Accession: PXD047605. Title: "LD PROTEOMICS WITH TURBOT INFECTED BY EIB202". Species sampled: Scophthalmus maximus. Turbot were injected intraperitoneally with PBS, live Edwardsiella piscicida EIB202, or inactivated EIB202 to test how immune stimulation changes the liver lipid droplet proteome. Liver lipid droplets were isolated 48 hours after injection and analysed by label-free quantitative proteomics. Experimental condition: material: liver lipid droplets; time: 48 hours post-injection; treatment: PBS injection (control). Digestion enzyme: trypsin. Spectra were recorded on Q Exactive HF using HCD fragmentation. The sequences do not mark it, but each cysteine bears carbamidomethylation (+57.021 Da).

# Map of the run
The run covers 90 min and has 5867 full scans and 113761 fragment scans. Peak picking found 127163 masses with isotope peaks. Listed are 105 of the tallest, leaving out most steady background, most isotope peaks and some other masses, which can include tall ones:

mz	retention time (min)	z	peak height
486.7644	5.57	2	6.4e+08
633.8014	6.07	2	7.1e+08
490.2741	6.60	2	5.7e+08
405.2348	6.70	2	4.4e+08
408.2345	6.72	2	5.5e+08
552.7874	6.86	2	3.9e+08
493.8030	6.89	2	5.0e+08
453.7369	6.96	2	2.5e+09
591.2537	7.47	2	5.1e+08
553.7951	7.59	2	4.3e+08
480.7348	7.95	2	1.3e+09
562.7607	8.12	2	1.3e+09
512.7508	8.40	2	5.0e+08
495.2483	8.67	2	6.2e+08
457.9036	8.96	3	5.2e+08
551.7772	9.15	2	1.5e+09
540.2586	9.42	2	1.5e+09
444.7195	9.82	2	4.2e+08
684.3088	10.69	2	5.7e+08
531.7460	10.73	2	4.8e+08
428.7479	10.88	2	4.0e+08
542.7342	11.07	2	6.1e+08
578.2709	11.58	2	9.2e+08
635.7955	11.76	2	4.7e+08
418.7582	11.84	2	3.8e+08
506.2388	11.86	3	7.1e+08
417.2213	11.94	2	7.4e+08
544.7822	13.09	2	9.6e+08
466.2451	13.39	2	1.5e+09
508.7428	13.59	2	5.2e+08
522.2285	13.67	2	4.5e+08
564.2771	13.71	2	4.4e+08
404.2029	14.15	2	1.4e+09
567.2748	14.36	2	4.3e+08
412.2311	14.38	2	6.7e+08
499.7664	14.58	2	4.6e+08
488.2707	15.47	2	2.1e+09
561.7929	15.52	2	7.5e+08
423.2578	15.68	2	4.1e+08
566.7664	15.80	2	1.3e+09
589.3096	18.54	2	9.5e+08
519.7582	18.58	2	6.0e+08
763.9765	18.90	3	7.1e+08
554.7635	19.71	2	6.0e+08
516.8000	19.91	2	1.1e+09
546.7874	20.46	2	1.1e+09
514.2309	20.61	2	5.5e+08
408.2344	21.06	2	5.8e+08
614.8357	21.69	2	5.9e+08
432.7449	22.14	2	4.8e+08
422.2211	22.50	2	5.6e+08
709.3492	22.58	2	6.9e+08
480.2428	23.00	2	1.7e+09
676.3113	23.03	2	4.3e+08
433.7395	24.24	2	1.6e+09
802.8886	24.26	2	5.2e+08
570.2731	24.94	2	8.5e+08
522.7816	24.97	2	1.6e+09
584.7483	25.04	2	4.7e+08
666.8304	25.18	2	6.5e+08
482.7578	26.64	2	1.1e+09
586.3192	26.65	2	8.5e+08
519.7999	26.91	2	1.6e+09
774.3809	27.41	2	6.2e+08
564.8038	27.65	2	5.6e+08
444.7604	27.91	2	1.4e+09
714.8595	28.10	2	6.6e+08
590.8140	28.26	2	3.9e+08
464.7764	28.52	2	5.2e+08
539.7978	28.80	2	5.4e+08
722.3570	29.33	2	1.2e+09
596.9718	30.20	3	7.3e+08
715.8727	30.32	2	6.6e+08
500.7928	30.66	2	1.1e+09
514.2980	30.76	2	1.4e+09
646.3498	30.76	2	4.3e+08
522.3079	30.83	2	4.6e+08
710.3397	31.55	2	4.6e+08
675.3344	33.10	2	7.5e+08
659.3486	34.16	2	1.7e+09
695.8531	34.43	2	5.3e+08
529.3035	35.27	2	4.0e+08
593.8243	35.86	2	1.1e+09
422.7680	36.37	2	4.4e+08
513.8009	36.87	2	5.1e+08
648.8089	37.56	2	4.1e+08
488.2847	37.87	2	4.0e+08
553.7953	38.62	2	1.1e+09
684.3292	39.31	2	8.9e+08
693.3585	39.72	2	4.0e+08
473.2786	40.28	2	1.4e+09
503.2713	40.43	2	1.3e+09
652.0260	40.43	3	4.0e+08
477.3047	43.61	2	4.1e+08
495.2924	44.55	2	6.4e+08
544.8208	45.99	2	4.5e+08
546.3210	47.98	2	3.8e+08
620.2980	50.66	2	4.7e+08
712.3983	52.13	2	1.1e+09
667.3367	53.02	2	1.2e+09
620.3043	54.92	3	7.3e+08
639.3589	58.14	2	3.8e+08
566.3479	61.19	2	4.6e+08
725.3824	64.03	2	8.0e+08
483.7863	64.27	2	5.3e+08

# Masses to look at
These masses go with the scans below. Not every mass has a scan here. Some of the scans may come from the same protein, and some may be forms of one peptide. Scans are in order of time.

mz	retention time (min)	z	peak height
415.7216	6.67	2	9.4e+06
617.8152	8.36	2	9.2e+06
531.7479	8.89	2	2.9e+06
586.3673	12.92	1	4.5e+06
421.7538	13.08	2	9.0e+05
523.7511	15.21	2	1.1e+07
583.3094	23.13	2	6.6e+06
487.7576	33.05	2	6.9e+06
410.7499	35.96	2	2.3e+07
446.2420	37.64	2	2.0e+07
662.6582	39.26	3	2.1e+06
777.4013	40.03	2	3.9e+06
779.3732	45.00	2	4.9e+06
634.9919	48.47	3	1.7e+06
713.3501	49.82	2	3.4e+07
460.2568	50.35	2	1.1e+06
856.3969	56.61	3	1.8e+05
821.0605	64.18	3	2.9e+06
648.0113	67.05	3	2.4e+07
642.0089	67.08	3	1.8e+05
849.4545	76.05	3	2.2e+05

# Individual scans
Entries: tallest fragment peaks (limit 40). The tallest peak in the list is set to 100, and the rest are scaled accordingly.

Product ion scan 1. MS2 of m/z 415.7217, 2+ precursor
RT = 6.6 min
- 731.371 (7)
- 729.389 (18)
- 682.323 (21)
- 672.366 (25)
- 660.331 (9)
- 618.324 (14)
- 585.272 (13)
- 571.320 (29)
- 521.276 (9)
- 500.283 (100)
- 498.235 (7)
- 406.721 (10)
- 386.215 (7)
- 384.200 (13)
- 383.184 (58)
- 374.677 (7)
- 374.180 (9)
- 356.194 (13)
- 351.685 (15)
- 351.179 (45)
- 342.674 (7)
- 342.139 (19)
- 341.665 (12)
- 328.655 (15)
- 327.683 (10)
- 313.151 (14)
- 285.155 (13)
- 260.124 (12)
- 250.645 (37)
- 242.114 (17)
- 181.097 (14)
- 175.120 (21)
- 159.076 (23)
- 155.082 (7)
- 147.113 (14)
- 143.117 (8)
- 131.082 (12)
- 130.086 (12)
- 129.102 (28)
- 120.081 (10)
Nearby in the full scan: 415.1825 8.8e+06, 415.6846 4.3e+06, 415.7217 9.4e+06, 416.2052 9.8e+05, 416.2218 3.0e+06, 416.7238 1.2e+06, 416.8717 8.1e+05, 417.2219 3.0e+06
Sequence: TGTAPLDR (confidence 99%)
Source protein: EF-hand domain-containing protein (slc25a24, A0A8D3BDL4)
Annotation:
- 731.371 (7) [?]
- 729.389 (18) [y_7]
- 682.323 (21) [?]
- 672.366 (25) [y_6]
- 660.331 (9) [?]
- 618.324 (14) [?]
- 585.272 (13) [?]
- 571.320 (29) [y_5]
- 521.276 (9) [?]
- 500.283 (100) [y_4]
- 498.235 (7) [?]
- 406.721 (10) [precursor-H2O^2+]
- 386.215 (7) [?]
- 384.200 (13) [?]
- 383.184 (58) [?]
- 374.677 (7) [?]
- 374.180 (9) [?]
- 356.194 (13) [y_7-H2O^2+]
- 351.685 (15) [?]
- 351.179 (45) [?]
- 342.674 (7) [?]
- 342.139 (19) [?]
- 341.665 (12) [?]
- 328.655 (15) [?]
- 327.683 (10) [y_6-H2O^2+]
- 313.151 (14) [b_4-H2O]
- 285.155 (13) [?]
- 260.124 (12) [b_3]
- 250.645 (37) [y_4^2+]
- 242.114 (17) [b_3-H2O]
- 181.097 (14) [?]
- 175.120 (21) [y_1]
- 159.076 (23) [b_2]
- 155.082 (7) [?]
- 147.113 (14) [?]
- 143.117 (8) [?]
- 131.082 (12) [a_2]
- 130.086 (12) [?]
- 129.102 (28) [?]
- 120.081 (10) [?]

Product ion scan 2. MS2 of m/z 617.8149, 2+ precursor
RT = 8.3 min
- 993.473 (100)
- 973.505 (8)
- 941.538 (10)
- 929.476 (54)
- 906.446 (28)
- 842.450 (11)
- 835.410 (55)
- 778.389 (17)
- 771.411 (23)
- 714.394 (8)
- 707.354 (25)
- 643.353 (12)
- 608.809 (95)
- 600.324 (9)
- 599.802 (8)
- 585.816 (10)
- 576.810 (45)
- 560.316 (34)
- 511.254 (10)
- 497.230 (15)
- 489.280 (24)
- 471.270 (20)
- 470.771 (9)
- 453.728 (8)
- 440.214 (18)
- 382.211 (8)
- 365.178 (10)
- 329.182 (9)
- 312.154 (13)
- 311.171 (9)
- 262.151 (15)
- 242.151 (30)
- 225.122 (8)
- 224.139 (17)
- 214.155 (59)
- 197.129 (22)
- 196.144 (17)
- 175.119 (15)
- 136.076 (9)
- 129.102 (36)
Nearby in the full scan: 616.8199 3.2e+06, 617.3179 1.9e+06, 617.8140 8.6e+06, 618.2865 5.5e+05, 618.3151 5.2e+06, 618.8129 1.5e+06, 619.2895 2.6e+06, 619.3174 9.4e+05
Sequence: QLSAGAM(ox)AGAVSR (confidence 99%)
Source protein: EF-hand domain-containing protein (slc25a24, A0A8D3BDL4)
Annotation:
- 993.473 (100) [y_11]
- 973.505 (8) [?]
- 941.538 (10) [?]
- 929.476 (54) [y_11-CH4SO]
- 906.446 (28) [y_10]
- 842.450 (11) [y_10-CH4SO]
- 835.410 (55) [y_9]
- 778.389 (17) [y_8]
- 771.411 (23) [y_9-CH4SO]
- 714.394 (8) [y_8-CH4SO]
- 707.354 (25) [y_7]
- 643.353 (12) [y_7-CH4SO]
- 608.809 (95) [precursor-H2O^2+]
- 600.324 (9) [?]
- 599.802 (8) [?]
- 585.816 (10) [precursor-CH4SO^2+]
- 576.810 (45) [?]
- 560.316 (34) [y_6]
- 511.254 (10) [b_6-NH3]
- 497.230 (15) [?]
- 489.280 (24) [y_5]
- 471.270 (20) [y_5-H2O]
- 470.771 (9) [?]
- 453.728 (8) [y_10^2+]
- 440.214 (18) [b_5-NH3]
- 382.211 (8) [b_4-H2O]
- 365.178 (10) [?]
- 329.182 (9) [b_3]
- 312.154 (13) [b_3-NH3]
- 311.171 (9) [b_3-H2O]
- 262.151 (15) [y_2]
- 242.151 (30) [b_2]
- 225.122 (8) [b_2-NH3]
- 224.139 (17) [b_2-H2O]
- 214.155 (59) [a_2]
- 197.129 (22) [?]
- 196.144 (17) [?]
- 175.119 (15) [y_1]
- 136.076 (9) [?]
- 129.102 (36) [?]

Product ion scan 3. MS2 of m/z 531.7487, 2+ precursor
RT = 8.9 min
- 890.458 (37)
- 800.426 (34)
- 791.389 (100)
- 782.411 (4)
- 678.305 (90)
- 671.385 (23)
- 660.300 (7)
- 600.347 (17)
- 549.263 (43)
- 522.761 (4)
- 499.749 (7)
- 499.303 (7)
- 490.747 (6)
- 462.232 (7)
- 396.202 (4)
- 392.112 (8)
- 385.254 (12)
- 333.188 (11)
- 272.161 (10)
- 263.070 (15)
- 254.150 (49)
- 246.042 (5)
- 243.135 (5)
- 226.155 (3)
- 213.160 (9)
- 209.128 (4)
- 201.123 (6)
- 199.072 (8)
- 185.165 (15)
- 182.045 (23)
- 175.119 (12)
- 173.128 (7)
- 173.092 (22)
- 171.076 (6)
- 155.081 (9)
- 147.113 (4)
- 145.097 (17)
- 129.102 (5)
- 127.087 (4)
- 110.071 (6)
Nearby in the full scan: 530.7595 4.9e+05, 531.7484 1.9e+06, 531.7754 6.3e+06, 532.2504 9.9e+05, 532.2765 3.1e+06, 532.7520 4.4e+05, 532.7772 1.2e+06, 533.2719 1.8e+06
Sequence: DM(ox)EATNPIR (confidence 99%)
Source protein: RRM domain-containing protein (F2P81_023292, A0A6A4RYT6)
Annotation:
- 890.458 (37) [?]
- 800.426 (34) [y_7]
- 791.389 (100) [?]
- 782.411 (4) [y_7-H2O]
- 678.305 (90) [?]
- 671.385 (23) [y_6]
- 660.300 (7) [?]
- 600.347 (17) [y_5]
- 549.263 (43) [?]
- 522.761 (4) [?]
- 499.749 (7) [precursor-CH4SO^2+]
- 499.303 (7) [y_4]
- 490.747 (6) [?]
- 462.232 (7) [?]
- 396.202 (4) [?]
- 392.112 (8) [b_3]
- 385.254 (12) [y_3]
- 333.188 (11) [?]
- 272.161 (10) [?]
- 263.070 (15) [b_2]
- 254.150 (49) [?]
- 246.042 (5) [?]
- 243.135 (5) [?]
- 226.155 (3) [?]
- 213.160 (9) [?]
- 209.128 (4) [?]
- 201.123 (6) [?]
- 199.072 (8) [b_2-CH4SO]
- 185.165 (15) [?]
- 182.045 (23) [?]
- 175.119 (12) [y_1]
- 173.128 (7) [?]
- 173.092 (22) [?]
- 171.076 (6) [?]
- 155.081 (9) [?]
- 147.113 (4) [?]
- 145.097 (17) [?]
- 129.102 (5) [?]
- 127.087 (4) [?]
- 110.071 (6) [?]
Likely co-fragmented peptide: ATVLESEGTR (2+), giving b_2 = 173.09, b_3 = 272.16, y_3 = 333.19, y_4 = 462.23, y_5 = 549.26, y_6 = 678.31, y_7 = 791.39, y_8 = 890.46

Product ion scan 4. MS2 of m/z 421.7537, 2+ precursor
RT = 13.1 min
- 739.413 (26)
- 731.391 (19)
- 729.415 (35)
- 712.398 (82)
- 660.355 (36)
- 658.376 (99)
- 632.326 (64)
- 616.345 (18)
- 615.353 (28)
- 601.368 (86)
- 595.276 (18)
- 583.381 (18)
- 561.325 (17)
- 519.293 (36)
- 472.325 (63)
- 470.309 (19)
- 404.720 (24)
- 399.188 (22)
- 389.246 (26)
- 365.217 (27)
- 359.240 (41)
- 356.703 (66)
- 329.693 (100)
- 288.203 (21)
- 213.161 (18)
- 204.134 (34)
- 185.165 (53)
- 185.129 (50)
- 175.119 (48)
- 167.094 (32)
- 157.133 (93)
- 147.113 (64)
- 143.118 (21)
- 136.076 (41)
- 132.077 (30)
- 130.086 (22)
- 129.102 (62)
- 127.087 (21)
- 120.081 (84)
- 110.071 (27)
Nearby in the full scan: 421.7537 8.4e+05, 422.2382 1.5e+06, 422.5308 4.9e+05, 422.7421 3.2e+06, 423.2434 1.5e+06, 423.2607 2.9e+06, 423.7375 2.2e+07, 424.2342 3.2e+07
Sequence: IAPETAIK (confidence 95%)
Source protein: EF-hand domain-containing protein (slc25a24, A0A8D3BDL4)
Annotation:
- 739.413 (26) [?]
- 731.391 (19) [?]
- 729.415 (35) [y_7]
- 712.398 (82) [?]
- 660.355 (36) [?]
- 658.376 (99) [y_6]
- 632.326 (64) [?]
- 616.345 (18) [?]
- 615.353 (28) [?]
- 601.368 (86) [?]
- 595.276 (18) [?]
- 583.381 (18) [?]
- 561.325 (17) [y_5]
- 519.293 (36) [?]
- 472.325 (63) [?]
- 470.309 (19) [?]
- 404.720 (24) [?]
- 399.188 (22) [internal APET]
- 389.246 (26) [?]
- 365.217 (27) [?]
- 359.240 (41) [?]
- 356.703 (66) [?]
- 329.693 (100) [y_6^2+]
- 288.203 (21) [?]
- 213.161 (18) [?]
- 204.134 (34) [?]
- 185.165 (53) [?]
- 185.129 (50) [b_2]
- 175.119 (48) [?]
- 167.094 (32) [?]
- 157.133 (93) [a_2]
- 147.113 (64) [y_1]
- 143.118 (21) [?]
- 136.076 (41) [?]
- 132.077 (30) [?]
- 130.086 (22) [y_1-NH3]
- 129.102 (62) [y_1-H2O]
- 127.087 (21) [?]
- 120.081 (84) [?]
- 110.071 (27) [?]

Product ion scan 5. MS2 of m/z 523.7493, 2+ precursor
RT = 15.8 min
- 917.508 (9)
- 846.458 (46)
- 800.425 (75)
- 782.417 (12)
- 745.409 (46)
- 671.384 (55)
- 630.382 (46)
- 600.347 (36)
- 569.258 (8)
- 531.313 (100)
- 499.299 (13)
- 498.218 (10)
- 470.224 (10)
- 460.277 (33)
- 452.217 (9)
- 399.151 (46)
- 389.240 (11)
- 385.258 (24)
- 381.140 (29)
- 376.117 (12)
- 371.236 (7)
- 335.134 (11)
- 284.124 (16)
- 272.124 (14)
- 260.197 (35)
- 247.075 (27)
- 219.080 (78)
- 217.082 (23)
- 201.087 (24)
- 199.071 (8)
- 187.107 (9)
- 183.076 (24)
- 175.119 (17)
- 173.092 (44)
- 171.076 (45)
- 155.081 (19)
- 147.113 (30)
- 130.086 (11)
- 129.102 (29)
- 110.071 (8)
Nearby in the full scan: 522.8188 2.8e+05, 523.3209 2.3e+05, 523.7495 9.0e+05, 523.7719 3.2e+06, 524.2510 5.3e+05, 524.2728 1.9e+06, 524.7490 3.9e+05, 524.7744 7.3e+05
Against scan 3, the neutral mass is about 16.00 Da lighter. The peaks in common include that scan's y_1, y_3, y_4, y_5, y_6 and y_7. Moved by the same mass: scan 3's b_2 to 247.08, b_3 to 376.12.
Sequence: DMEATNPIR (confidence 99%)
Source protein: RRM domain-containing protein (F2P81_023292, A0A6A4RYT6)
Annotation:
- 917.508 (9) [?]
- 846.458 (46) [?]
- 800.425 (75) [y_7]
- 782.417 (12) [y_7-H2O]
- 745.409 (46) [?]
- 671.384 (55) [y_6]
- 630.382 (46) [?]
- 600.347 (36) [y_5]
- 569.258 (8) [?]
- 531.313 (100) [?]
- 499.299 (13) [y_4]
- 498.218 (10) [?]
- 470.224 (10) [?]
- 460.277 (33) [?]
- 452.217 (9) [?]
- 399.151 (46) [?]
- 389.240 (11) [?]
- 385.258 (24) [y_3]
- 381.140 (29) [?]
- 376.117 (12) [b_3]
- 371.236 (7) [?]
- 335.134 (11) [?]
- 284.124 (16) [?]
- 272.124 (14) [?]
- 260.197 (35) [?]
- 247.075 (27) [b_2]
- 219.080 (78) [a_2]
- 217.082 (23) [?]
- 201.087 (24) [?]
- 199.071 (8) [?]
- 187.107 (9) [?]
- 183.076 (24) [?]
- 175.119 (17) [y_1]
- 173.092 (44) [?]
- 171.076 (45) [?]
- 155.081 (19) [?]
- 147.113 (30) [?]
- 130.086 (11) [?]
- 129.102 (29) [?]
- 110.071 (8) [?]
Likely co-fragmented peptide: EATDVAAEIK (2+), giving y_1 = 147.11, b_2 = 201.09, y_2 = 260.20, y_3 = 389.24, y_4 = 460.28, y_5 = 531.31, y_6 = 630.38, y_7 = 745.41, y_8 = 846.46

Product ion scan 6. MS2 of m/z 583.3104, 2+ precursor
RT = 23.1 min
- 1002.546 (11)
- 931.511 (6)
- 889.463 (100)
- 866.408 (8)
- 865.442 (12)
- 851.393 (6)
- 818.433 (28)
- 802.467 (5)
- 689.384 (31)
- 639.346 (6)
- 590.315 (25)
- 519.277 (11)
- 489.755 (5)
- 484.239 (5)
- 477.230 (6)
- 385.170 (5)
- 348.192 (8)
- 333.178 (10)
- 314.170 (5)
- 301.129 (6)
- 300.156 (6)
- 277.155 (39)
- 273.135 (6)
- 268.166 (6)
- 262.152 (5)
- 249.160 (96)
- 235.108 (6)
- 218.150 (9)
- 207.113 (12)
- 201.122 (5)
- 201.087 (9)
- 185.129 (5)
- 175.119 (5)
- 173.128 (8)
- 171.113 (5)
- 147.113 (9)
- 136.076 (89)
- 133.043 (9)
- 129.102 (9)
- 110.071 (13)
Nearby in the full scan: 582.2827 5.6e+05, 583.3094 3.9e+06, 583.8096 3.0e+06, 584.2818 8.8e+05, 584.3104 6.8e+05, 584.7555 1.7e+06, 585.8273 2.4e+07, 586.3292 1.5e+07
Sequence: YLAEVASVDAK (confidence 99%)
Source protein: RRM domain-containing protein (F2P81_023292, A0A6A4RYT6)
Annotation:
- 1002.546 (11) [y_10]
- 931.511 (6) [?]
- 889.463 (100) [y_9]
- 866.408 (8) [?]
- 865.442 (12) [?]
- 851.393 (6) [?]
- 818.433 (28) [y_8]
- 802.467 (5) [?]
- 689.384 (31) [y_7]
- 639.346 (6) [?]
- 590.315 (25) [y_6]
- 519.277 (11) [y_5]
- 489.755 (5) [?]
- 484.239 (5) [?]
- 477.230 (6) [b_4]
- 385.170 (5) [?]
- 348.192 (8) [b_3]
- 333.178 (10) [y_3]
- 314.170 (5) [internal LAE]
- 301.129 (6) [?]
- 300.156 (6) [internal AEV]
- 277.155 (39) [b_2]
- 273.135 (6) [?]
- 268.166 (6) [?]
- 262.152 (5) [?]
- 249.160 (96) [a_2]
- 235.108 (6) [?]
- 218.150 (9) [y_2]
- 207.113 (12) [?]
- 201.122 (5) [y_2-NH3]
- 201.087 (9) [internal AE]
- 185.129 (5) [internal LA]
- 175.119 (5) [?]
- 173.128 (8) [?]
- 171.113 (5) [internal VA]
- 147.113 (9) [y_1]
- 136.076 (89) [immonium Y]
- 133.043 (9) [?]
- 129.102 (9) [y_1-H2O]
- 110.071 (13) [?]

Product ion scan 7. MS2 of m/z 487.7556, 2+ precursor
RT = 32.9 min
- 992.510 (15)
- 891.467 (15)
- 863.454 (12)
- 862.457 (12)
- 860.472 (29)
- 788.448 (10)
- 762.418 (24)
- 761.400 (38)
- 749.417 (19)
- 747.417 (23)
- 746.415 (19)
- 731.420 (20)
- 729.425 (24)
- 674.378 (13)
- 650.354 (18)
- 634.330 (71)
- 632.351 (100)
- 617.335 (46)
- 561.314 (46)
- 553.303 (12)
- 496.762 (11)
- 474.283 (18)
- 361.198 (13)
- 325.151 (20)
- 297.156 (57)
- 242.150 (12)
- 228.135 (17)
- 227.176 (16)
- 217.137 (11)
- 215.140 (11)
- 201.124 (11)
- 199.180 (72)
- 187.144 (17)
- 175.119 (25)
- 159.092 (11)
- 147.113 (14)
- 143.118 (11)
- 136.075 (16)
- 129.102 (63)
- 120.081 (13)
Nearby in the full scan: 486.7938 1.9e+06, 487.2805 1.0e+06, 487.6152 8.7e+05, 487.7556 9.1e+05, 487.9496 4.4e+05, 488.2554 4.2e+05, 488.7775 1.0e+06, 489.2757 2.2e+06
Sequence: EGGVASLWR (confidence 99%)
Source protein: EF-hand domain-containing protein (slc25a24, A0A8D3BDL4)
Annotation:
- 992.510 (15) [?]
- 891.467 (15) [?]
- 863.454 (12) [?]
- 862.457 (12) [?]
- 860.472 (29) [?]
- 788.448 (10) [y_7]
- 762.418 (24) [?]
- 761.400 (38) [?]
- 749.417 (19) [?]
- 747.417 (23) [?]
- 746.415 (19) [?]
- 731.420 (20) [y_6]
- 729.425 (24) [?]
- 674.378 (13) [?]
- 650.354 (18) [?]
- 634.330 (71) [?]
- 632.351 (100) [y_5]
- 617.335 (46) [?]
- 561.314 (46) [y_4]
- 553.303 (12) [?]
- 496.762 (11) [?]
- 474.283 (18) [y_3]
- 361.198 (13) [y_2]
- 325.151 (20) [b_4-H2O]
- 297.156 (57) [?]
- 242.150 (12) [?]
- 228.135 (17) [internal GVA]
- 227.176 (16) [?]
- 217.137 (11) [?]
- 215.140 (11) [?]
- 201.124 (11) [?]
- 199.180 (72) [?]
- 187.144 (17) [?]
- 175.119 (25) [y_1]
- 159.092 (11) [immonium W]
- 147.113 (14) [?]
- 143.118 (11) [?]
- 136.075 (16) [?]
- 129.102 (63) [?]
- 120.081 (13) [?]

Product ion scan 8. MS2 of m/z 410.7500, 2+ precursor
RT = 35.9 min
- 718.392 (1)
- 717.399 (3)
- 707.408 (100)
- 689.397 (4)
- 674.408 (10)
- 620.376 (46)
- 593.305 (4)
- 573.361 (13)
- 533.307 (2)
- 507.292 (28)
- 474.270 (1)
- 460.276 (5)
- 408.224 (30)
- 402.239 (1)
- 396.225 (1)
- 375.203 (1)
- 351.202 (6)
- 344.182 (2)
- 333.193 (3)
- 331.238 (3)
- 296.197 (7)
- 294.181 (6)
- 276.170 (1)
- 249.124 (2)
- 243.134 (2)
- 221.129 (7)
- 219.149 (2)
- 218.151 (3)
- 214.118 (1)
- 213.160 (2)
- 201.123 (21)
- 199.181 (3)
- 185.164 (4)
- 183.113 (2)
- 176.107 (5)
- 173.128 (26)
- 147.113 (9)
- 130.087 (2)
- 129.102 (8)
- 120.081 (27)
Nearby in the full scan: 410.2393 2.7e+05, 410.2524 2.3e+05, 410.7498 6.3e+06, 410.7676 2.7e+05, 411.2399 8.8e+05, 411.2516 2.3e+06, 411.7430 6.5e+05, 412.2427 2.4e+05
Sequence: ISLVGGFK (confidence 99%)
Source protein: EF-hand domain-containing protein (slc25a24, A0A8D3BDL4)
Annotation:
- 718.392 (1) [?]
- 717.399 (3) [?]
- 707.408 (100) [y_7]
- 689.397 (4) [y_7-H2O]
- 674.408 (10) [?]
- 620.376 (46) [y_6]
- 593.305 (4) [?]
- 573.361 (13) [?]
- 533.307 (2) [?]
- 507.292 (28) [y_5]
- 474.270 (1) [?]
- 460.276 (5) [?]
- 408.224 (30) [y_4]
- 402.239 (1) [precursor-NH3^2+]
- 396.225 (1) [?]
- 375.203 (1) [?]
- 351.202 (6) [y_3]
- 344.182 (2) [?]
- 333.193 (3) [y_3-H2O]
- 331.238 (3) [?]
- 296.197 (7) [b_3-H2O]
- 294.181 (6) [y_2]
- 276.170 (1) [y_2-H2O]
- 249.124 (2) [?]
- 243.134 (2) [?]
- 221.129 (7) [?]
- 219.149 (2) [?]
- 218.151 (3) [?]
- 214.118 (1) [internal VGG]
- 213.160 (2) [internal LV]
- 201.123 (21) [b_2]
- 199.181 (3) [?]
- 185.164 (4) [internal LV-CO]
- 183.113 (2) [b_2-H2O]
- 176.107 (5) [?]
- 173.128 (26) [a_2]
- 147.113 (9) [y_1]
- 130.087 (2) [y_1-NH3]
- 129.102 (8) [y_1-H2O]
- 120.081 (27) [immonium F]

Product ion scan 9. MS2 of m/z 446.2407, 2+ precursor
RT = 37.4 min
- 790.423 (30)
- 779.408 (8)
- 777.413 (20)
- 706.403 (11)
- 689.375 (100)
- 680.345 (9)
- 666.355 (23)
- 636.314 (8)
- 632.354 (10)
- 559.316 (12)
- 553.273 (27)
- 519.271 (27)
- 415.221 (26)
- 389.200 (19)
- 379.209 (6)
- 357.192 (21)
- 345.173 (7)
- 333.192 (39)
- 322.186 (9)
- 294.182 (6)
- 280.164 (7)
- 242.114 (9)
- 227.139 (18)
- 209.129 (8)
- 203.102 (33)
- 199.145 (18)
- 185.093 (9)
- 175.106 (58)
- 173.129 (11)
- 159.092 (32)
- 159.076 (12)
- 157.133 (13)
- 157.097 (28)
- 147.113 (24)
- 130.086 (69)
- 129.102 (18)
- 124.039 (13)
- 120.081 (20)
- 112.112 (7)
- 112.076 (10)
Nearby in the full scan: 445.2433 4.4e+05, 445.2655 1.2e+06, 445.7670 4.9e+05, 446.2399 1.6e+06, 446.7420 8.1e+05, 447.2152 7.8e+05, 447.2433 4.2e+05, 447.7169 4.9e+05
Sequence: TTGLWWK (confidence 99%)
Source protein: EF-hand domain-containing protein (slc25a24, A0A8D3BDL4)
Annotation:
- 790.423 (30) [y_6]
- 779.408 (8) [?]
- 777.413 (20) [?]
- 706.403 (11) [?]
- 689.375 (100) [y_5]
- 680.345 (9) [?]
- 666.355 (23) [?]
- 636.314 (8) [?]
- 632.354 (10) [y_4]
- 559.316 (12) [?]
- 553.273 (27) [?]
- 519.271 (27) [y_3]
- 415.221 (26) [?]
- 389.200 (19) [?]
- 379.209 (6) [?]
- 357.192 (21) [internal GLW]
- 345.173 (7) [?]
- 333.192 (39) [y_2]
- 322.186 (9) [?]
- 294.182 (6) [?]
- 280.164 (7) [?]
- 242.114 (9) [b_3-H2O]
- 227.139 (18) [?]
- 209.129 (8) [?]
- 203.102 (33) [b_2]
- 199.145 (18) [?]
- 185.093 (9) [b_2-H2O]
- 175.106 (58) [a_2]
- 173.129 (11) [?]
- 159.092 (32) [immonium W]
- 159.076 (12) [internal TG]
- 157.133 (13) [?]
- 157.097 (28) [?]
- 147.113 (24) [y_1]
- 130.086 (69) [y_1-NH3]
- 129.102 (18) [y_1-H2O]
- 124.039 (13) [?]
- 120.081 (20) [?]
- 112.112 (7) [?]
- 112.076 (10) [?]

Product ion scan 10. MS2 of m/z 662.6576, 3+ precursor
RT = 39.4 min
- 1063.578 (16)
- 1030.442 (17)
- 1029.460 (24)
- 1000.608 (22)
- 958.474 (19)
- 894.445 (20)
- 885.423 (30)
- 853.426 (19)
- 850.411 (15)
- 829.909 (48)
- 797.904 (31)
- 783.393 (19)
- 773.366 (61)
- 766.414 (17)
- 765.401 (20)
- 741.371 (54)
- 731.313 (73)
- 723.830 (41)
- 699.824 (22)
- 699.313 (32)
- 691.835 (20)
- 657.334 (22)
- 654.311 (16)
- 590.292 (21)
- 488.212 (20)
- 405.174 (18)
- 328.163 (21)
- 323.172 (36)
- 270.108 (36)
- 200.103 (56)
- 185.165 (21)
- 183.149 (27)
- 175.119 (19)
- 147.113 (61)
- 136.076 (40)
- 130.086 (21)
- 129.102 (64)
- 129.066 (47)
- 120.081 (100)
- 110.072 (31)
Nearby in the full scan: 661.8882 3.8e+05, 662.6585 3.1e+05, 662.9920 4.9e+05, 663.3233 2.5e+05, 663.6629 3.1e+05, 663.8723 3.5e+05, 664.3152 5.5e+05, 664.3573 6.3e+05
Sequence: no peptide assigned

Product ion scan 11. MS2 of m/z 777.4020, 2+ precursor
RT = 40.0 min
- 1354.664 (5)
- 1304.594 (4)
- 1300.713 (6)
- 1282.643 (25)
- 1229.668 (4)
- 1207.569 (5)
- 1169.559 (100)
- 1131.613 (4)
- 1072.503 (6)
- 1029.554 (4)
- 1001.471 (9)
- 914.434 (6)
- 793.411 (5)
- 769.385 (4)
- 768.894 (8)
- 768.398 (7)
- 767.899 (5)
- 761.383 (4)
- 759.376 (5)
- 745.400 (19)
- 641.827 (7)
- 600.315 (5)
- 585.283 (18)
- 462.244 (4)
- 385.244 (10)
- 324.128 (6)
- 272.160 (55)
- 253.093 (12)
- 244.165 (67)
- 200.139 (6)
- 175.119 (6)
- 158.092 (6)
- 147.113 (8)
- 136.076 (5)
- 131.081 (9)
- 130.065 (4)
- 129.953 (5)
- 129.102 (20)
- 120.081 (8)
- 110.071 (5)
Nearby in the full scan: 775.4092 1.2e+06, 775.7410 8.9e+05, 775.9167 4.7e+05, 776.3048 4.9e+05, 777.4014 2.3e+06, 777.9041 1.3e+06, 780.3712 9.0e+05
Sequence: KAFDDAIAM(ox)LDTVK (confidence 90%)
Source protein: RRM domain-containing protein (F2P81_023292, A0A6A4RYT6)
Annotation:
- 1354.664 (5) [y_12]
- 1304.594 (4) [?]
- 1300.713 (6) [?]
- 1282.643 (25) [?]
- 1229.668 (4) [?]
- 1207.569 (5) [b_11]
- 1169.559 (100) [?]
- 1131.613 (4) [?]
- 1072.503 (6) [?]
- 1029.554 (4) [?]
- 1001.471 (9) [?]
- 914.434 (6) [?]
- 793.411 (5) [y_7]
- 769.385 (4) [?]
- 768.894 (8) [precursor-NH3^2+]
- 768.398 (7) [precursor-H2O^2+]
- 767.899 (5) [?]
- 761.383 (4) [b_7]
- 759.376 (5) [?]
- 745.400 (19) [precursor-CH4SO^2+]
- 641.827 (7) [?]
- 600.315 (5) [?]
- 585.283 (18) [?]
- 462.244 (4) [?]
- 385.244 (10) [?]
- 324.128 (6) [?]
- 272.160 (55) [?]
- 253.093 (12) [?]
- 244.165 (67) [?]
- 200.139 (6) [b_2]
- 175.119 (6) [?]
- 158.092 (6) [?]
- 147.113 (8) [y_1]
- 136.076 (5) [?]
- 131.081 (9) [?]
- 130.065 (4) [?]
- 129.953 (5) [?]
- 129.102 (20) [y_1-H2O]
- 120.081 (8) [immonium F]
- 110.071 (5) [?]

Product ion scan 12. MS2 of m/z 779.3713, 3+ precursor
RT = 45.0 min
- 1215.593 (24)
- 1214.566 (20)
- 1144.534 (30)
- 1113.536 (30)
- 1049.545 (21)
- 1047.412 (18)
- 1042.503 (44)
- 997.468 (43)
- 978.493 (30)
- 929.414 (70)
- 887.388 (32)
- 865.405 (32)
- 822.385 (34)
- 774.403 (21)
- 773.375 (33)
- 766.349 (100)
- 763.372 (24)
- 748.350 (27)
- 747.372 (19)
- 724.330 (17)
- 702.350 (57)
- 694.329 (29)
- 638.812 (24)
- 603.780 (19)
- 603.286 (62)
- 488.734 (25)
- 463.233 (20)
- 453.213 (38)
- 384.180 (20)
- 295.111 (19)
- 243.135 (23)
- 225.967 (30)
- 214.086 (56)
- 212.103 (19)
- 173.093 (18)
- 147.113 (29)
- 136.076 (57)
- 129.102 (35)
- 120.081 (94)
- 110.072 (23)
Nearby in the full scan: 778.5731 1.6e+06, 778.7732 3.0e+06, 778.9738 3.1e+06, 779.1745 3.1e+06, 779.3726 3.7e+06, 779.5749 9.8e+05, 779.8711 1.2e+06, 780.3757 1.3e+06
Sequence: FM(ox)AGSLAGATAQTAIYPM(diox)EVMK (confidence 20%) / FM(ox)AGSLAGATAQTAIYPMEVM(diox)K (confidence 15%)
Positional isomers that this scan does not fully resolve.
Source protein: EF-hand domain-containing protein (slc25a24, A0A8D3BDL4), if the peptide is right
Annotation for the first candidate:
- 1215.593 (24) [?]
- 1214.566 (20) [?]
- 1144.534 (30) [?]
- 1113.536 (30) [y_9]
- 1049.545 (21) [?]
- 1047.412 (18) [?]
- 1042.503 (44) [y_8]
- 997.468 (43) [?]
- 978.493 (30) [?]
- 929.414 (70) [y_7]
- 887.388 (32) [?]
- 865.405 (32) [?]
- 822.385 (34) [b_9]
- 774.403 (21) [?]
- 773.375 (33) [precursor-H2O^3+]
- 766.349 (100) [y_6]
- 763.372 (24) [?]
- 748.350 (27) [y_6-H2O]
- 747.372 (19) [?]
- 724.330 (17) [?]
- 702.350 (57) [?]
- 694.329 (29) [b_7]
- 638.812 (24) [?]
- 603.780 (19) [?]
- 603.286 (62) [?]
- 488.734 (25) [?]
- 463.233 (20) [?]
- 453.213 (38) [?]
- 384.180 (20) [?]
- 295.111 (19) [b_2]
- 243.135 (23) [?]
- 225.967 (30) [?]
- 214.086 (56) [?]
- 212.103 (19) [?]
- 173.093 (18) [internal AT]
- 147.113 (29) [y_1]
- 136.076 (57) [immonium Y]
- 129.102 (35) [y_1-H2O]
- 120.081 (94) [immonium F]
- 110.072 (23) [?]

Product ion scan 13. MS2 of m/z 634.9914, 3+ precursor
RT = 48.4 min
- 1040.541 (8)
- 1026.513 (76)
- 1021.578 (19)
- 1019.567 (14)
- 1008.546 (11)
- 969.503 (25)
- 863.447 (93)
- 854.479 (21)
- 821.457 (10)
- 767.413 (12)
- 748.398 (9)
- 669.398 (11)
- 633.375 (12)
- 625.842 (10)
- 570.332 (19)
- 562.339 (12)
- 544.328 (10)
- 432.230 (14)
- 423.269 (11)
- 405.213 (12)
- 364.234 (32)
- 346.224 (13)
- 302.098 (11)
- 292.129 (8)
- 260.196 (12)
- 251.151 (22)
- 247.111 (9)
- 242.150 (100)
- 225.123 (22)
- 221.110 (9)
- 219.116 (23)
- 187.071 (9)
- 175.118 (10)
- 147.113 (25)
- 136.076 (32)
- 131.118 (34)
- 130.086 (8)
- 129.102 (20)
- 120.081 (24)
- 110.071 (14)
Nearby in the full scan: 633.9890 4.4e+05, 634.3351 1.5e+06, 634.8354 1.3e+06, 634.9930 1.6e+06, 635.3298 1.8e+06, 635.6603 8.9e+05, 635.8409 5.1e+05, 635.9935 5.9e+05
Sequence: HLIPTADDADGQVFYLK (confidence 99%)
Source protein: RRM domain-containing protein (F2P81_023292, A0A6A4RYT6)
Annotation:
- 1040.541 (8) [y_9]
- 1026.513 (76) [?]
- 1021.578 (19) [?]
- 1019.567 (14) [?]
- 1008.546 (11) [?]
- 969.503 (25) [y_8]
- 863.447 (93) [?]
- 854.479 (21) [y_7]
- 821.457 (10) [?]
- 767.413 (12) [?]
- 748.398 (9) [b_7]
- 669.398 (11) [y_5]
- 633.375 (12) [b_6]
- 625.842 (10) [?]
- 570.332 (19) [y_4]
- 562.339 (12) [b_5]
- 544.328 (10) [b_5-H2O]
- 432.230 (14) [?]
- 423.269 (11) [?]
- 405.213 (12) [?]
- 364.234 (32) [b_3]
- 346.224 (13) [b_3-H2O]
- 302.098 (11) [internal ADD]
- 292.129 (8) [?]
- 260.196 (12) [y_2]
- 251.151 (22) [b_2]
- 247.111 (9) [?]
- 242.150 (100) [?]
- 225.123 (22) [?]
- 221.110 (9) [?]
- 219.116 (23) [?]
- 187.071 (9) [?]
- 175.118 (10) [?]
- 147.113 (25) [y_1]
- 136.076 (32) [immonium Y]
- 131.118 (34) [?]
- 130.086 (8) [y_1-NH3]
- 129.102 (20) [y_1-H2O]
- 120.081 (24) [immonium F]
- 110.071 (14) [immonium H]

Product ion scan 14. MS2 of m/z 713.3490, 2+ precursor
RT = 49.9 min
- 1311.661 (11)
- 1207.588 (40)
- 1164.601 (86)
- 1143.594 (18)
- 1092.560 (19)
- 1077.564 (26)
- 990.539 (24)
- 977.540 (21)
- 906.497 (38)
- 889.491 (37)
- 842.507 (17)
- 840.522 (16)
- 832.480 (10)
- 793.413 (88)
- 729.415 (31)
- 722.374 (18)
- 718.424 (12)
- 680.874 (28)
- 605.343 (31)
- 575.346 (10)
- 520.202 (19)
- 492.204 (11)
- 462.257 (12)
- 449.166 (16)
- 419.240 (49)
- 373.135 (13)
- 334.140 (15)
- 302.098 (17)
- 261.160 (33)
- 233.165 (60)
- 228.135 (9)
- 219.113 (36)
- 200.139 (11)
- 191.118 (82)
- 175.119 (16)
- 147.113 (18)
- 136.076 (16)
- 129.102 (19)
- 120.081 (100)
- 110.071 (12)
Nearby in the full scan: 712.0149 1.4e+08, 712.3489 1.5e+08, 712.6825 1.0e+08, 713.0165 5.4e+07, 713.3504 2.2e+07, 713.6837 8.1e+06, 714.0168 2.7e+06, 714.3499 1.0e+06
Sequence: AFDDAIAM(ox)LDTVK (confidence 99%)
Source protein: RRM domain-containing protein (F2P81_023292, A0A6A4RYT6)
Annotation:
- 1311.661 (11) [?]
- 1207.588 (40) [y_11]
- 1164.601 (86) [?]
- 1143.594 (18) [y_11-CH4SO]
- 1092.560 (19) [y_10]
- 1077.564 (26) [?]
- 990.539 (24) [?]
- 977.540 (21) [y_9]
- 906.497 (38) [y_8]
- 889.491 (37) [?]
- 842.507 (17) [?]
- 840.522 (16) [?]
- 832.480 (10) [?]
- 793.413 (88) [y_7]
- 729.415 (31) [y_7-CH4SO]
- 722.374 (18) [y_6]
- 718.424 (12) [?]
- 680.874 (28) [?]
- 605.343 (31) [?]
- 575.346 (10) [y_5]
- 520.202 (19) [b_5]
- 492.204 (11) [?]
- 462.257 (12) [y_4]
- 449.166 (16) [b_4]
- 419.240 (49) [?]
- 373.135 (13) [?]
- 334.140 (15) [b_3]
- 302.098 (17) [internal DDA]
- 261.160 (33) [?]
- 233.165 (60) [?]
- 228.135 (9) [?]
- 219.113 (36) [b_2]
- 200.139 (11) [?]
- 191.118 (82) [a_2]
- 175.119 (16) [?]
- 147.113 (18) [y_1]
- 136.076 (16) [?]
- 129.102 (19) [y_1-H2O]
- 120.081 (100) [immonium F]
- 110.071 (12) [?]
Likely co-fragmented peptide: IFSSTGNLSVPFR (2+), giving y_1 = 175.12, b_2 = 261.16, y_3 = 419.24, y_5 = 605.34, y_6 = 718.42, y_8 = 889.49, y_9 = 990.54, y_10 = 1077.56, y_11 = 1164.60

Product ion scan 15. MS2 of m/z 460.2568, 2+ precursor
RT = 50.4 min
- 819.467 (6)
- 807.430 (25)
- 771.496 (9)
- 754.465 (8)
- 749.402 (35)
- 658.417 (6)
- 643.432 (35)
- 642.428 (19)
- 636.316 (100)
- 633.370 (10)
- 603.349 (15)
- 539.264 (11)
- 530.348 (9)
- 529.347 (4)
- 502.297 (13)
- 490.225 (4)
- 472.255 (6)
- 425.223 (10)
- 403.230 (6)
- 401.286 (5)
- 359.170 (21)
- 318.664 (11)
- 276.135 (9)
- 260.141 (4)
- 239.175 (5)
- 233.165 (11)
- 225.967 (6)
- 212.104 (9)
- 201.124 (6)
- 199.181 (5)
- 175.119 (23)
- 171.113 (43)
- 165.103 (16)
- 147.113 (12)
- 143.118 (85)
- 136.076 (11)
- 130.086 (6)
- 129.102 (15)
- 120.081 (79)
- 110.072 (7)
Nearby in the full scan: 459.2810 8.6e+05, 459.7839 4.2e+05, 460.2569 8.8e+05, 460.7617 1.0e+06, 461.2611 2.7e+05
Sequence: GILPNFMK (confidence 98%)
Source protein: EF-hand domain-containing protein (slc25a24, A0A8D3BDL4)
Annotation:
- 819.467 (6) [?]
- 807.430 (25) [?]
- 771.496 (9) [?]
- 754.465 (8) [?]
- 749.402 (35) [y_6]
- 658.417 (6) [?]
- 643.432 (35) [?]
- 642.428 (19) [?]
- 636.316 (100) [y_5]
- 633.370 (10) [?]
- 603.349 (15) [?]
- 539.264 (11) [y_4]
- 530.348 (9) [?]
- 529.347 (4) [?]
- 502.297 (13) [?]
- 490.225 (4) [?]
- 472.255 (6) [internal LPNF]
- 425.223 (10) [y_3]
- 403.230 (6) [?]
- 401.286 (5) [?]
- 359.170 (21) [internal PNF]
- 318.664 (11) [y_5^2+]
- 276.135 (9) [?]
- 260.141 (4) [y_2-H2O]
- 239.175 (5) [?]
- 233.165 (11) [?]
- 225.967 (6) [?]
- 212.104 (9) [internal PN]
- 201.124 (6) [?]
- 199.181 (5) [?]
- 175.119 (23) [?]
- 171.113 (43) [b_2]
- 165.103 (16) [?]
- 147.113 (12) [y_1]
- 143.118 (85) [a_2]
- 136.076 (11) [?]
- 130.086 (6) [y_1-NH3]
- 129.102 (15) [y_1-H2O]
- 120.081 (79) [immonium F]
- 110.072 (7) [?]

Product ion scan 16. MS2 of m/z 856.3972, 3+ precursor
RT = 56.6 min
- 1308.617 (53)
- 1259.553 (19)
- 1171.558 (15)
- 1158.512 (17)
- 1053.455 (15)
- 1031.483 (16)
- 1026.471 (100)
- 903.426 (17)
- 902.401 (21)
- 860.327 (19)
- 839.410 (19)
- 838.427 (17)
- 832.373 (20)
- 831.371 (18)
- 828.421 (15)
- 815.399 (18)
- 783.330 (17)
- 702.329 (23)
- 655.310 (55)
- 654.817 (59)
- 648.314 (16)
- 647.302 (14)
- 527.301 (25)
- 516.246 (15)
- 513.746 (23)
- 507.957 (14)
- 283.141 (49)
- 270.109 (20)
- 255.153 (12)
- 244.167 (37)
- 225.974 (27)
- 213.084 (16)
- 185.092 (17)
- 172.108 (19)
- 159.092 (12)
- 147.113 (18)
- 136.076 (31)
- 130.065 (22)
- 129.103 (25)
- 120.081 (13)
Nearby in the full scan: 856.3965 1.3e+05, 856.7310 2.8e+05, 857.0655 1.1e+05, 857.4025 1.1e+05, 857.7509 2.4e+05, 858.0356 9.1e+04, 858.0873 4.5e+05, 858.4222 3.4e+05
Sequence: DPGVFWEAQQTPGQPNQCPWPK (confidence 99%)
Source protein: LTD domain-containing protein (SMAX5B_020269, A0A2U9CM06)
Annotation:
- 1308.617 (53) [y_11]
- 1259.553 (19) [b_11]
- 1171.558 (15) [?]
- 1158.512 (17) [b_10]
- 1053.455 (15) [?]
- 1031.483 (16) [?]
- 1026.471 (100) [y_8]
- 903.426 (17) [?]
- 902.401 (21) [b_8]
- 860.327 (19) [?]
- 839.410 (19) [?]
- 838.427 (17) [?]
- 832.373 (20) [?]
- 831.371 (18) [b_7]
- 828.421 (15) [?]
- 815.399 (18) [y_6]
- 783.330 (17) [internal PNQCPW]
- 702.329 (23) [b_6]
- 655.310 (55) [?]
- 654.817 (59) [y_11^2+]
- 648.314 (16) [?]
- 647.302 (14) [?]
- 527.301 (25) [y_4]
- 516.246 (15) [b_5]
- 513.746 (23) [y_8^2+]
- 507.957 (14) [?]
- 283.141 (49) [internal PGQ]
- 270.109 (20) [b_3]
- 255.153 (12) [?]
- 244.167 (37) [y_2]
- 225.974 (27) [?]
- 213.084 (16) [b_2]
- 185.092 (17) [a_2]
- 172.108 (19) [?]
- 159.092 (12) [immonium W]
- 147.113 (18) [y_1]
- 136.076 (31) [?]
- 130.065 (22) [?]
- 129.103 (25) [y_1-H2O]
- 120.081 (13) [immonium F]

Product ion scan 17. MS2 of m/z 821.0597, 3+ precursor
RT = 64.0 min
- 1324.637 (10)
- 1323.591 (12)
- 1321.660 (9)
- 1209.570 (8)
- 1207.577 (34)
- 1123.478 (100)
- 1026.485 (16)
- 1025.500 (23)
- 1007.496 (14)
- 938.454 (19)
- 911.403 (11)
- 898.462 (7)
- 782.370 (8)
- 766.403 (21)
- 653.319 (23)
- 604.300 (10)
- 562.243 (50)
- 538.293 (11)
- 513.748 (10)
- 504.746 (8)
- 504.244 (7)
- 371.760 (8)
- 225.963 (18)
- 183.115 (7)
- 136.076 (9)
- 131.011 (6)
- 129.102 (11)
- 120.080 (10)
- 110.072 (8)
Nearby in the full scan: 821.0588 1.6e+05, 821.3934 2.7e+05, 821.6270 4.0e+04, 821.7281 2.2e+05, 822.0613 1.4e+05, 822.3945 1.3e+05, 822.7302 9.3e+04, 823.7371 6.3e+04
Sequence: HSTVLDIGDSLSIPDEFTEEEK (confidence 90%)
Source protein: EF-hand domain-containing protein (slc25a24, A0A8D3BDL4)
Annotation:
- 1324.637 (10) [?]
- 1323.591 (12) [y_11]
- 1321.660 (9) [?]
- 1209.570 (8) [?]
- 1207.577 (34) [b_12-H2O]
- 1123.478 (100) [y_9]
- 1026.485 (16) [?]
- 1025.500 (23) [b_10]
- 1007.496 (14) [b_10-H2O]
- 938.454 (19) [b_9]
- 911.403 (11) [y_7]
- 898.462 (7) [?]
- 782.370 (8) [y_6]
- 766.403 (21) [b_7]
- 653.319 (23) [b_6]
- 604.300 (10) [b_12-H2O^2+]
- 562.243 (50) [y_9^2+]
- 538.293 (11) [b_5]
- 513.748 (10) [?]
- 504.746 (8) [b_10-H2O^2+ M+1]
- 504.244 (7) [b_10-H2O^2+]
- 371.760 (8) [?]
- 225.963 (18) [?]
- 183.115 (7) [?]
- 136.076 (9) [?]
- 131.011 (6) [?]
- 129.102 (11) [y_1-H2O]
- 120.080 (10) [immonium F]
- 110.072 (8) [immonium H]

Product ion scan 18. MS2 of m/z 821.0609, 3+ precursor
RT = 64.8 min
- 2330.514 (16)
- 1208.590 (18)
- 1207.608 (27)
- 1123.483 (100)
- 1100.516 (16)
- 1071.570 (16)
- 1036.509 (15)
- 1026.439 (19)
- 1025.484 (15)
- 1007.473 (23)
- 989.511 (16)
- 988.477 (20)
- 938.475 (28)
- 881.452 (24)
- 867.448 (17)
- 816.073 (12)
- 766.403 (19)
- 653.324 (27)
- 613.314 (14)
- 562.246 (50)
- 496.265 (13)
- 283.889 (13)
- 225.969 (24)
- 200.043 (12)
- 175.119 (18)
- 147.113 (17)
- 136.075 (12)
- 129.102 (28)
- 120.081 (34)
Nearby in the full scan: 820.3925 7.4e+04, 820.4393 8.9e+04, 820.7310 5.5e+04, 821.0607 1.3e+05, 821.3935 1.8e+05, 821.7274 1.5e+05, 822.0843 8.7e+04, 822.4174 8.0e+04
Same precursor as scan 17. Recurring here: that scan's b_6, b_7, b_9, b_10, y_9 and y_9^2+.
Sequence: HSTVLDIGDSLSIPDEFTEEEK (confidence 90%)
Source protein: EF-hand domain-containing protein (slc25a24, A0A8D3BDL4)
Annotation:
- 2330.514 (16) [?]
- 1208.590 (18) [?]
- 1207.608 (27) [b_12-H2O]
- 1123.483 (100) [y_9]
- 1100.516 (16) [?]
- 1071.570 (16) [?]
- 1036.509 (15) [?]
- 1026.439 (19) [y_8]
- 1025.484 (15) [b_10]
- 1007.473 (23) [b_10-H2O]
- 989.511 (16) [?]
- 988.477 (20) [?]
- 938.475 (28) [b_9]
- 881.452 (24) [?]
- 867.448 (17) [?]
- 816.073 (12) [?]
- 766.403 (19) [b_7]
- 653.324 (27) [b_6]
- 613.314 (14) [b_12^2+]
- 562.246 (50) [y_9^2+]
- 496.265 (13) [?]
- 283.889 (13) [?]
- 225.969 (24) [?]
- 200.043 (12) [?]
- 175.119 (18) [?]
- 147.113 (17) [y_1]
- 136.075 (12) [?]
- 129.102 (28) [y_1-H2O]
- 120.081 (34) [immonium F]

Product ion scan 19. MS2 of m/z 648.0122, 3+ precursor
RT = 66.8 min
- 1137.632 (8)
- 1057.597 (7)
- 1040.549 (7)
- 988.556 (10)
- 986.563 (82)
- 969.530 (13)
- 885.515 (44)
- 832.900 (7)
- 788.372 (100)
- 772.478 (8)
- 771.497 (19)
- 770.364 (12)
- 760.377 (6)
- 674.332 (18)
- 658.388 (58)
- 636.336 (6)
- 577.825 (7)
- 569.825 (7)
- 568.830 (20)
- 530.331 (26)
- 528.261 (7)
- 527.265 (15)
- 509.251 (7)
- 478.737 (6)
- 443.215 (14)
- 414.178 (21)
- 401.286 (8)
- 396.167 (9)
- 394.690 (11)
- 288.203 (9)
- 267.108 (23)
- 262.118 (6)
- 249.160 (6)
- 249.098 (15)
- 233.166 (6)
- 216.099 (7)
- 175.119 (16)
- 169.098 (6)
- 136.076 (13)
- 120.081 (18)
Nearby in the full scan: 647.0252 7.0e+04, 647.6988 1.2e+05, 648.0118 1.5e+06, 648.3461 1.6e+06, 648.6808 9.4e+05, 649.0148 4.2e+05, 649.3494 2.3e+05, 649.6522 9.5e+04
Sequence: EHFLFNPATNLQEIIR (confidence 99%)
Source protein: EF-hand domain-containing protein (slc25a24, A0A8D3BDL4)
Annotation:
- 1137.632 (8) [y_10-NH3]
- 1057.597 (7) [y_9]
- 1040.549 (7) [?]
- 988.556 (10) [?]
- 986.563 (82) [y_8]
- 969.530 (13) [y_8-NH3]
- 885.515 (44) [y_7]
- 832.900 (7) [?]
- 788.372 (100) [b_6]
- 772.478 (8) [?]
- 771.497 (19) [?]
- 770.364 (12) [b_6-H2O]
- 760.377 (6) [a_6]
- 674.332 (18) [b_5]
- 658.388 (58) [y_5]
- 636.336 (6) [?]
- 577.825 (7) [y_10^2+]
- 569.825 (7) [?]
- 568.830 (20) [y_10-H2O^2+]
- 530.331 (26) [y_4]
- 528.261 (7) [?]
- 527.265 (15) [b_4]
- 509.251 (7) [b_4-H2O]
- 478.737 (6) [b_8^2+]
- 443.215 (14) [b_7^2+]
- 414.178 (21) [b_3]
- 401.286 (8) [y_3]
- 396.167 (9) [b_3-H2O]
- 394.690 (11) [b_6^2+]
- 288.203 (9) [y_2]
- 267.108 (23) [b_2]
- 262.118 (6) [internal FN]
- 249.160 (6) [?]
- 249.098 (15) [b_2-H2O]
- 233.166 (6) [?]
- 216.099 (7) [internal TN]
- 175.119 (16) [y_1]
- 169.098 (6) [internal PA]
- 136.076 (13) [?]
- 120.081 (18) [immonium F]

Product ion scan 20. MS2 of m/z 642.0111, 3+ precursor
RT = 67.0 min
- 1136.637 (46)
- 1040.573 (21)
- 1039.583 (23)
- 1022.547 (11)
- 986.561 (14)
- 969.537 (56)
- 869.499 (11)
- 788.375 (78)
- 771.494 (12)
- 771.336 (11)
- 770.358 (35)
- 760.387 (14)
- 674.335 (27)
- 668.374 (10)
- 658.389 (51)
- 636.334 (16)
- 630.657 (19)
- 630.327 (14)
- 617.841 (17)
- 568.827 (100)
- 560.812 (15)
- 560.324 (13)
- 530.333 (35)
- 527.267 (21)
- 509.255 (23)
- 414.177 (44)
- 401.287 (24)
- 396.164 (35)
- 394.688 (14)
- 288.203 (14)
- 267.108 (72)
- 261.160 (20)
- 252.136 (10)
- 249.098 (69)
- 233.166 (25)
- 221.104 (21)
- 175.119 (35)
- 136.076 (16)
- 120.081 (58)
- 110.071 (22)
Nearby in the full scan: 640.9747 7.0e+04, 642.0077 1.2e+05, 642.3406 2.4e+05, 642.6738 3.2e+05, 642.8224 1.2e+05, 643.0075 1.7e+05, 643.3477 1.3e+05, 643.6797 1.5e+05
Sequence: EHFLFNPAT(-h2o)NLQEIIR (confidence 45%)
Source protein: EF-hand domain-containing protein (slc25a24, A0A8D3BDL4), if the peptide is right
Annotation:
- 1136.637 (46) [y_10]
- 1040.573 (21) [?]
- 1039.583 (23) [y_9]
- 1022.547 (11) [y_9-NH3]
- 986.561 (14) [?]
- 969.537 (56) [?]
- 869.499 (11) [?]
- 788.375 (78) [b_6]
- 771.494 (12) [?]
- 771.336 (11) [b_6-NH3]
- 770.358 (35) [b_6-H2O]
- 760.387 (14) [?]
- 674.335 (27) [b_5]
- 668.374 (10) [?]
- 658.389 (51) [y_5]
- 636.334 (16) [precursor-NH3^3+]
- 630.657 (19) [?]
- 630.327 (14) [?]
- 617.841 (17) [?]
- 568.827 (100) [y_10^2+]
- 560.812 (15) [?]
- 560.324 (13) [?]
- 530.333 (35) [y_4]
- 527.267 (21) [b_4]
- 509.255 (23) [b_4-H2O]
- 414.177 (44) [b_3]
- 401.287 (24) [y_3]
- 396.164 (35) [b_3-H2O]
- 394.688 (14) [b_6^2+]
- 288.203 (14) [y_2]
- 267.108 (72) [b_2]
- 261.160 (20) [internal FL]
- 252.136 (10) [internal PAT(-h2o)]
- 249.098 (69) [b_2-H2O]
- 233.166 (25) [internal FL-CO]
- 221.104 (21) [?]
- 175.119 (35) [y_1]
- 136.076 (16) [?]
- 120.081 (58) [immonium F]
- 110.071 (22) [immonium H]

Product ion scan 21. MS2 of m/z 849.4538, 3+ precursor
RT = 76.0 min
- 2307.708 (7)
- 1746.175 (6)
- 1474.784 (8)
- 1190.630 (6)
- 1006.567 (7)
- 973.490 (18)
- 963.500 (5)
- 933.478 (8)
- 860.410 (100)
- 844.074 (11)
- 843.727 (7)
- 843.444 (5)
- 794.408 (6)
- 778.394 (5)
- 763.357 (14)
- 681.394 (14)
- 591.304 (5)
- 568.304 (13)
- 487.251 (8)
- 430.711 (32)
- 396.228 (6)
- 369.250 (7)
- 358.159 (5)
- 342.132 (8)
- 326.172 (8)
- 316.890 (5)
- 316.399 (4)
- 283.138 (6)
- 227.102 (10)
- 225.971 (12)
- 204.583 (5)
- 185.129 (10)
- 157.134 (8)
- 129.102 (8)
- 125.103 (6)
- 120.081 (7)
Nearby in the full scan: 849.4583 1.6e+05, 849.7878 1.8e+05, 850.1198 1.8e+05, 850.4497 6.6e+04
Sequence: ALTPGQLPLLEDPEVLPGDESLSR (confidence 90%)
Source protein: LTD domain-containing protein (SMAX5B_020269, A0A2U9CM06)
Annotation:
- 2307.708 (7) [?]
- 1746.175 (6) [?]
- 1474.784 (8) [b_14]
- 1190.630 (6) [?]
- 1006.567 (7) [?]
- 973.490 (18) [y_9]
- 963.500 (5) [?]
- 933.478 (8) [y_17^2+]
- 860.410 (100) [y_8]
- 844.074 (11) [?]
- 843.727 (7) [?]
- 843.444 (5) [precursor-H2O^3+]
- 794.408 (6) [?]
- 778.394 (5) [?]
- 763.357 (14) [y_7]
- 681.394 (14) [b_7]
- 591.304 (5) [y_5]
- 568.304 (13) [b_6]
- 487.251 (8) [y_9^2+]
- 430.711 (32) [y_8^2+]
- 396.228 (6) [?]
- 369.250 (7) [?]
- 358.159 (5) [internal LED]
- 342.132 (8) [internal EDP]
- 326.172 (8) [internal PEV]
- 316.890 (5) [?]
- 316.399 (4) [?]
- 283.138 (6) [internal PGQ]
- 227.102 (10) [internal PE]
- 225.971 (12) [?]
- 204.583 (5) [?]
- 185.129 (10) [b_2]
- 157.134 (8) [a_2]
- 129.102 (8) [?]
- 125.103 (6) [?]
- 120.081 (7) [?]

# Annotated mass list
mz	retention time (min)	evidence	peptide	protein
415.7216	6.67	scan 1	TGTAPLDR	slc25a24
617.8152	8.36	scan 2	QLSAGAM(ox)AGAVSR	slc25a24
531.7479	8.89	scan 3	DM(ox)EATNPIR	RRM domain-containing protein (A0A6A4RYT6)
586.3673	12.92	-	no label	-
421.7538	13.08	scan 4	IAPETAIK	slc25a24
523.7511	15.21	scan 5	DMEATNPIR	RRM domain-containing protein (A0A6A4RYT6)
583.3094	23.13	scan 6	YLAEVASVDAK	RRM domain-containing protein (A0A6A4RYT6)
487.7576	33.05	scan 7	EGGVASLWR	slc25a24
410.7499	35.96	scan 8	ISLVGGFK	slc25a24
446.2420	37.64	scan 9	TTGLWWK	slc25a24
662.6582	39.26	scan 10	no label	-
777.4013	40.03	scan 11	KAFDDAIAM(ox)LDTVK	RRM domain-containing protein (A0A6A4RYT6)
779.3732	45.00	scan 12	FM(ox)AGSLAGATAQTAIYPM(diox)EVMK (only a guess)	slc25a24, if the peptide is right
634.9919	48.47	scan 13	HLIPTADDADGQVFYLK	RRM domain-containing protein (A0A6A4RYT6)
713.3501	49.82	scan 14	AFDDAIAM(ox)LDTVK	RRM domain-containing protein (A0A6A4RYT6)
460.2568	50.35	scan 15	GILPNFMK	slc25a24
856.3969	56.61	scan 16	DPGVFWEAQQTPGQPNQCPWPK	LTD domain-containing protein (A0A2U9CM06)
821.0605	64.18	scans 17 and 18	HSTVLDIGDSLSIPDEFTEEEK	slc25a24
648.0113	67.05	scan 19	EHFLFNPATNLQEIIR	slc25a24
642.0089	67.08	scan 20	EHFLFNPAT(-h2o)NLQEIIR (only a guess)	slc25a24, if the peptide is right
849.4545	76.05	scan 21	ALTPGQLPLLEDPEVLPGDESLSR	LTD domain-containing protein (A0A2U9CM06)

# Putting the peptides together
- Scans 1, 2, 4, 7, 8, 9, 15, 17, 18 and 19: 9 peptides of EF-hand domain-containing protein (slc25a24, A0A8D3BDL4). These scans cover residues 167-182, 186-235, 250-257, 262-270, 279-286 and 464-471 of its 494 residues. Scans 12 and 20 may belong here too.
- Scans 3, 5, 6, 11, 13 and 14: 5 peptides of RRM domain-containing protein (F2P81_023292, A0A6A4RYT6). These scans cover residues 101-117, 125-135, 156-164 and 191-204 of its 408 residues.
- Scans 16 and 21: 2 peptides of LTD domain-containing protein (SMAX5B_020269, A0A2U9CM06). These scans cover residues 396-417 and 576-599 of its 969 residues.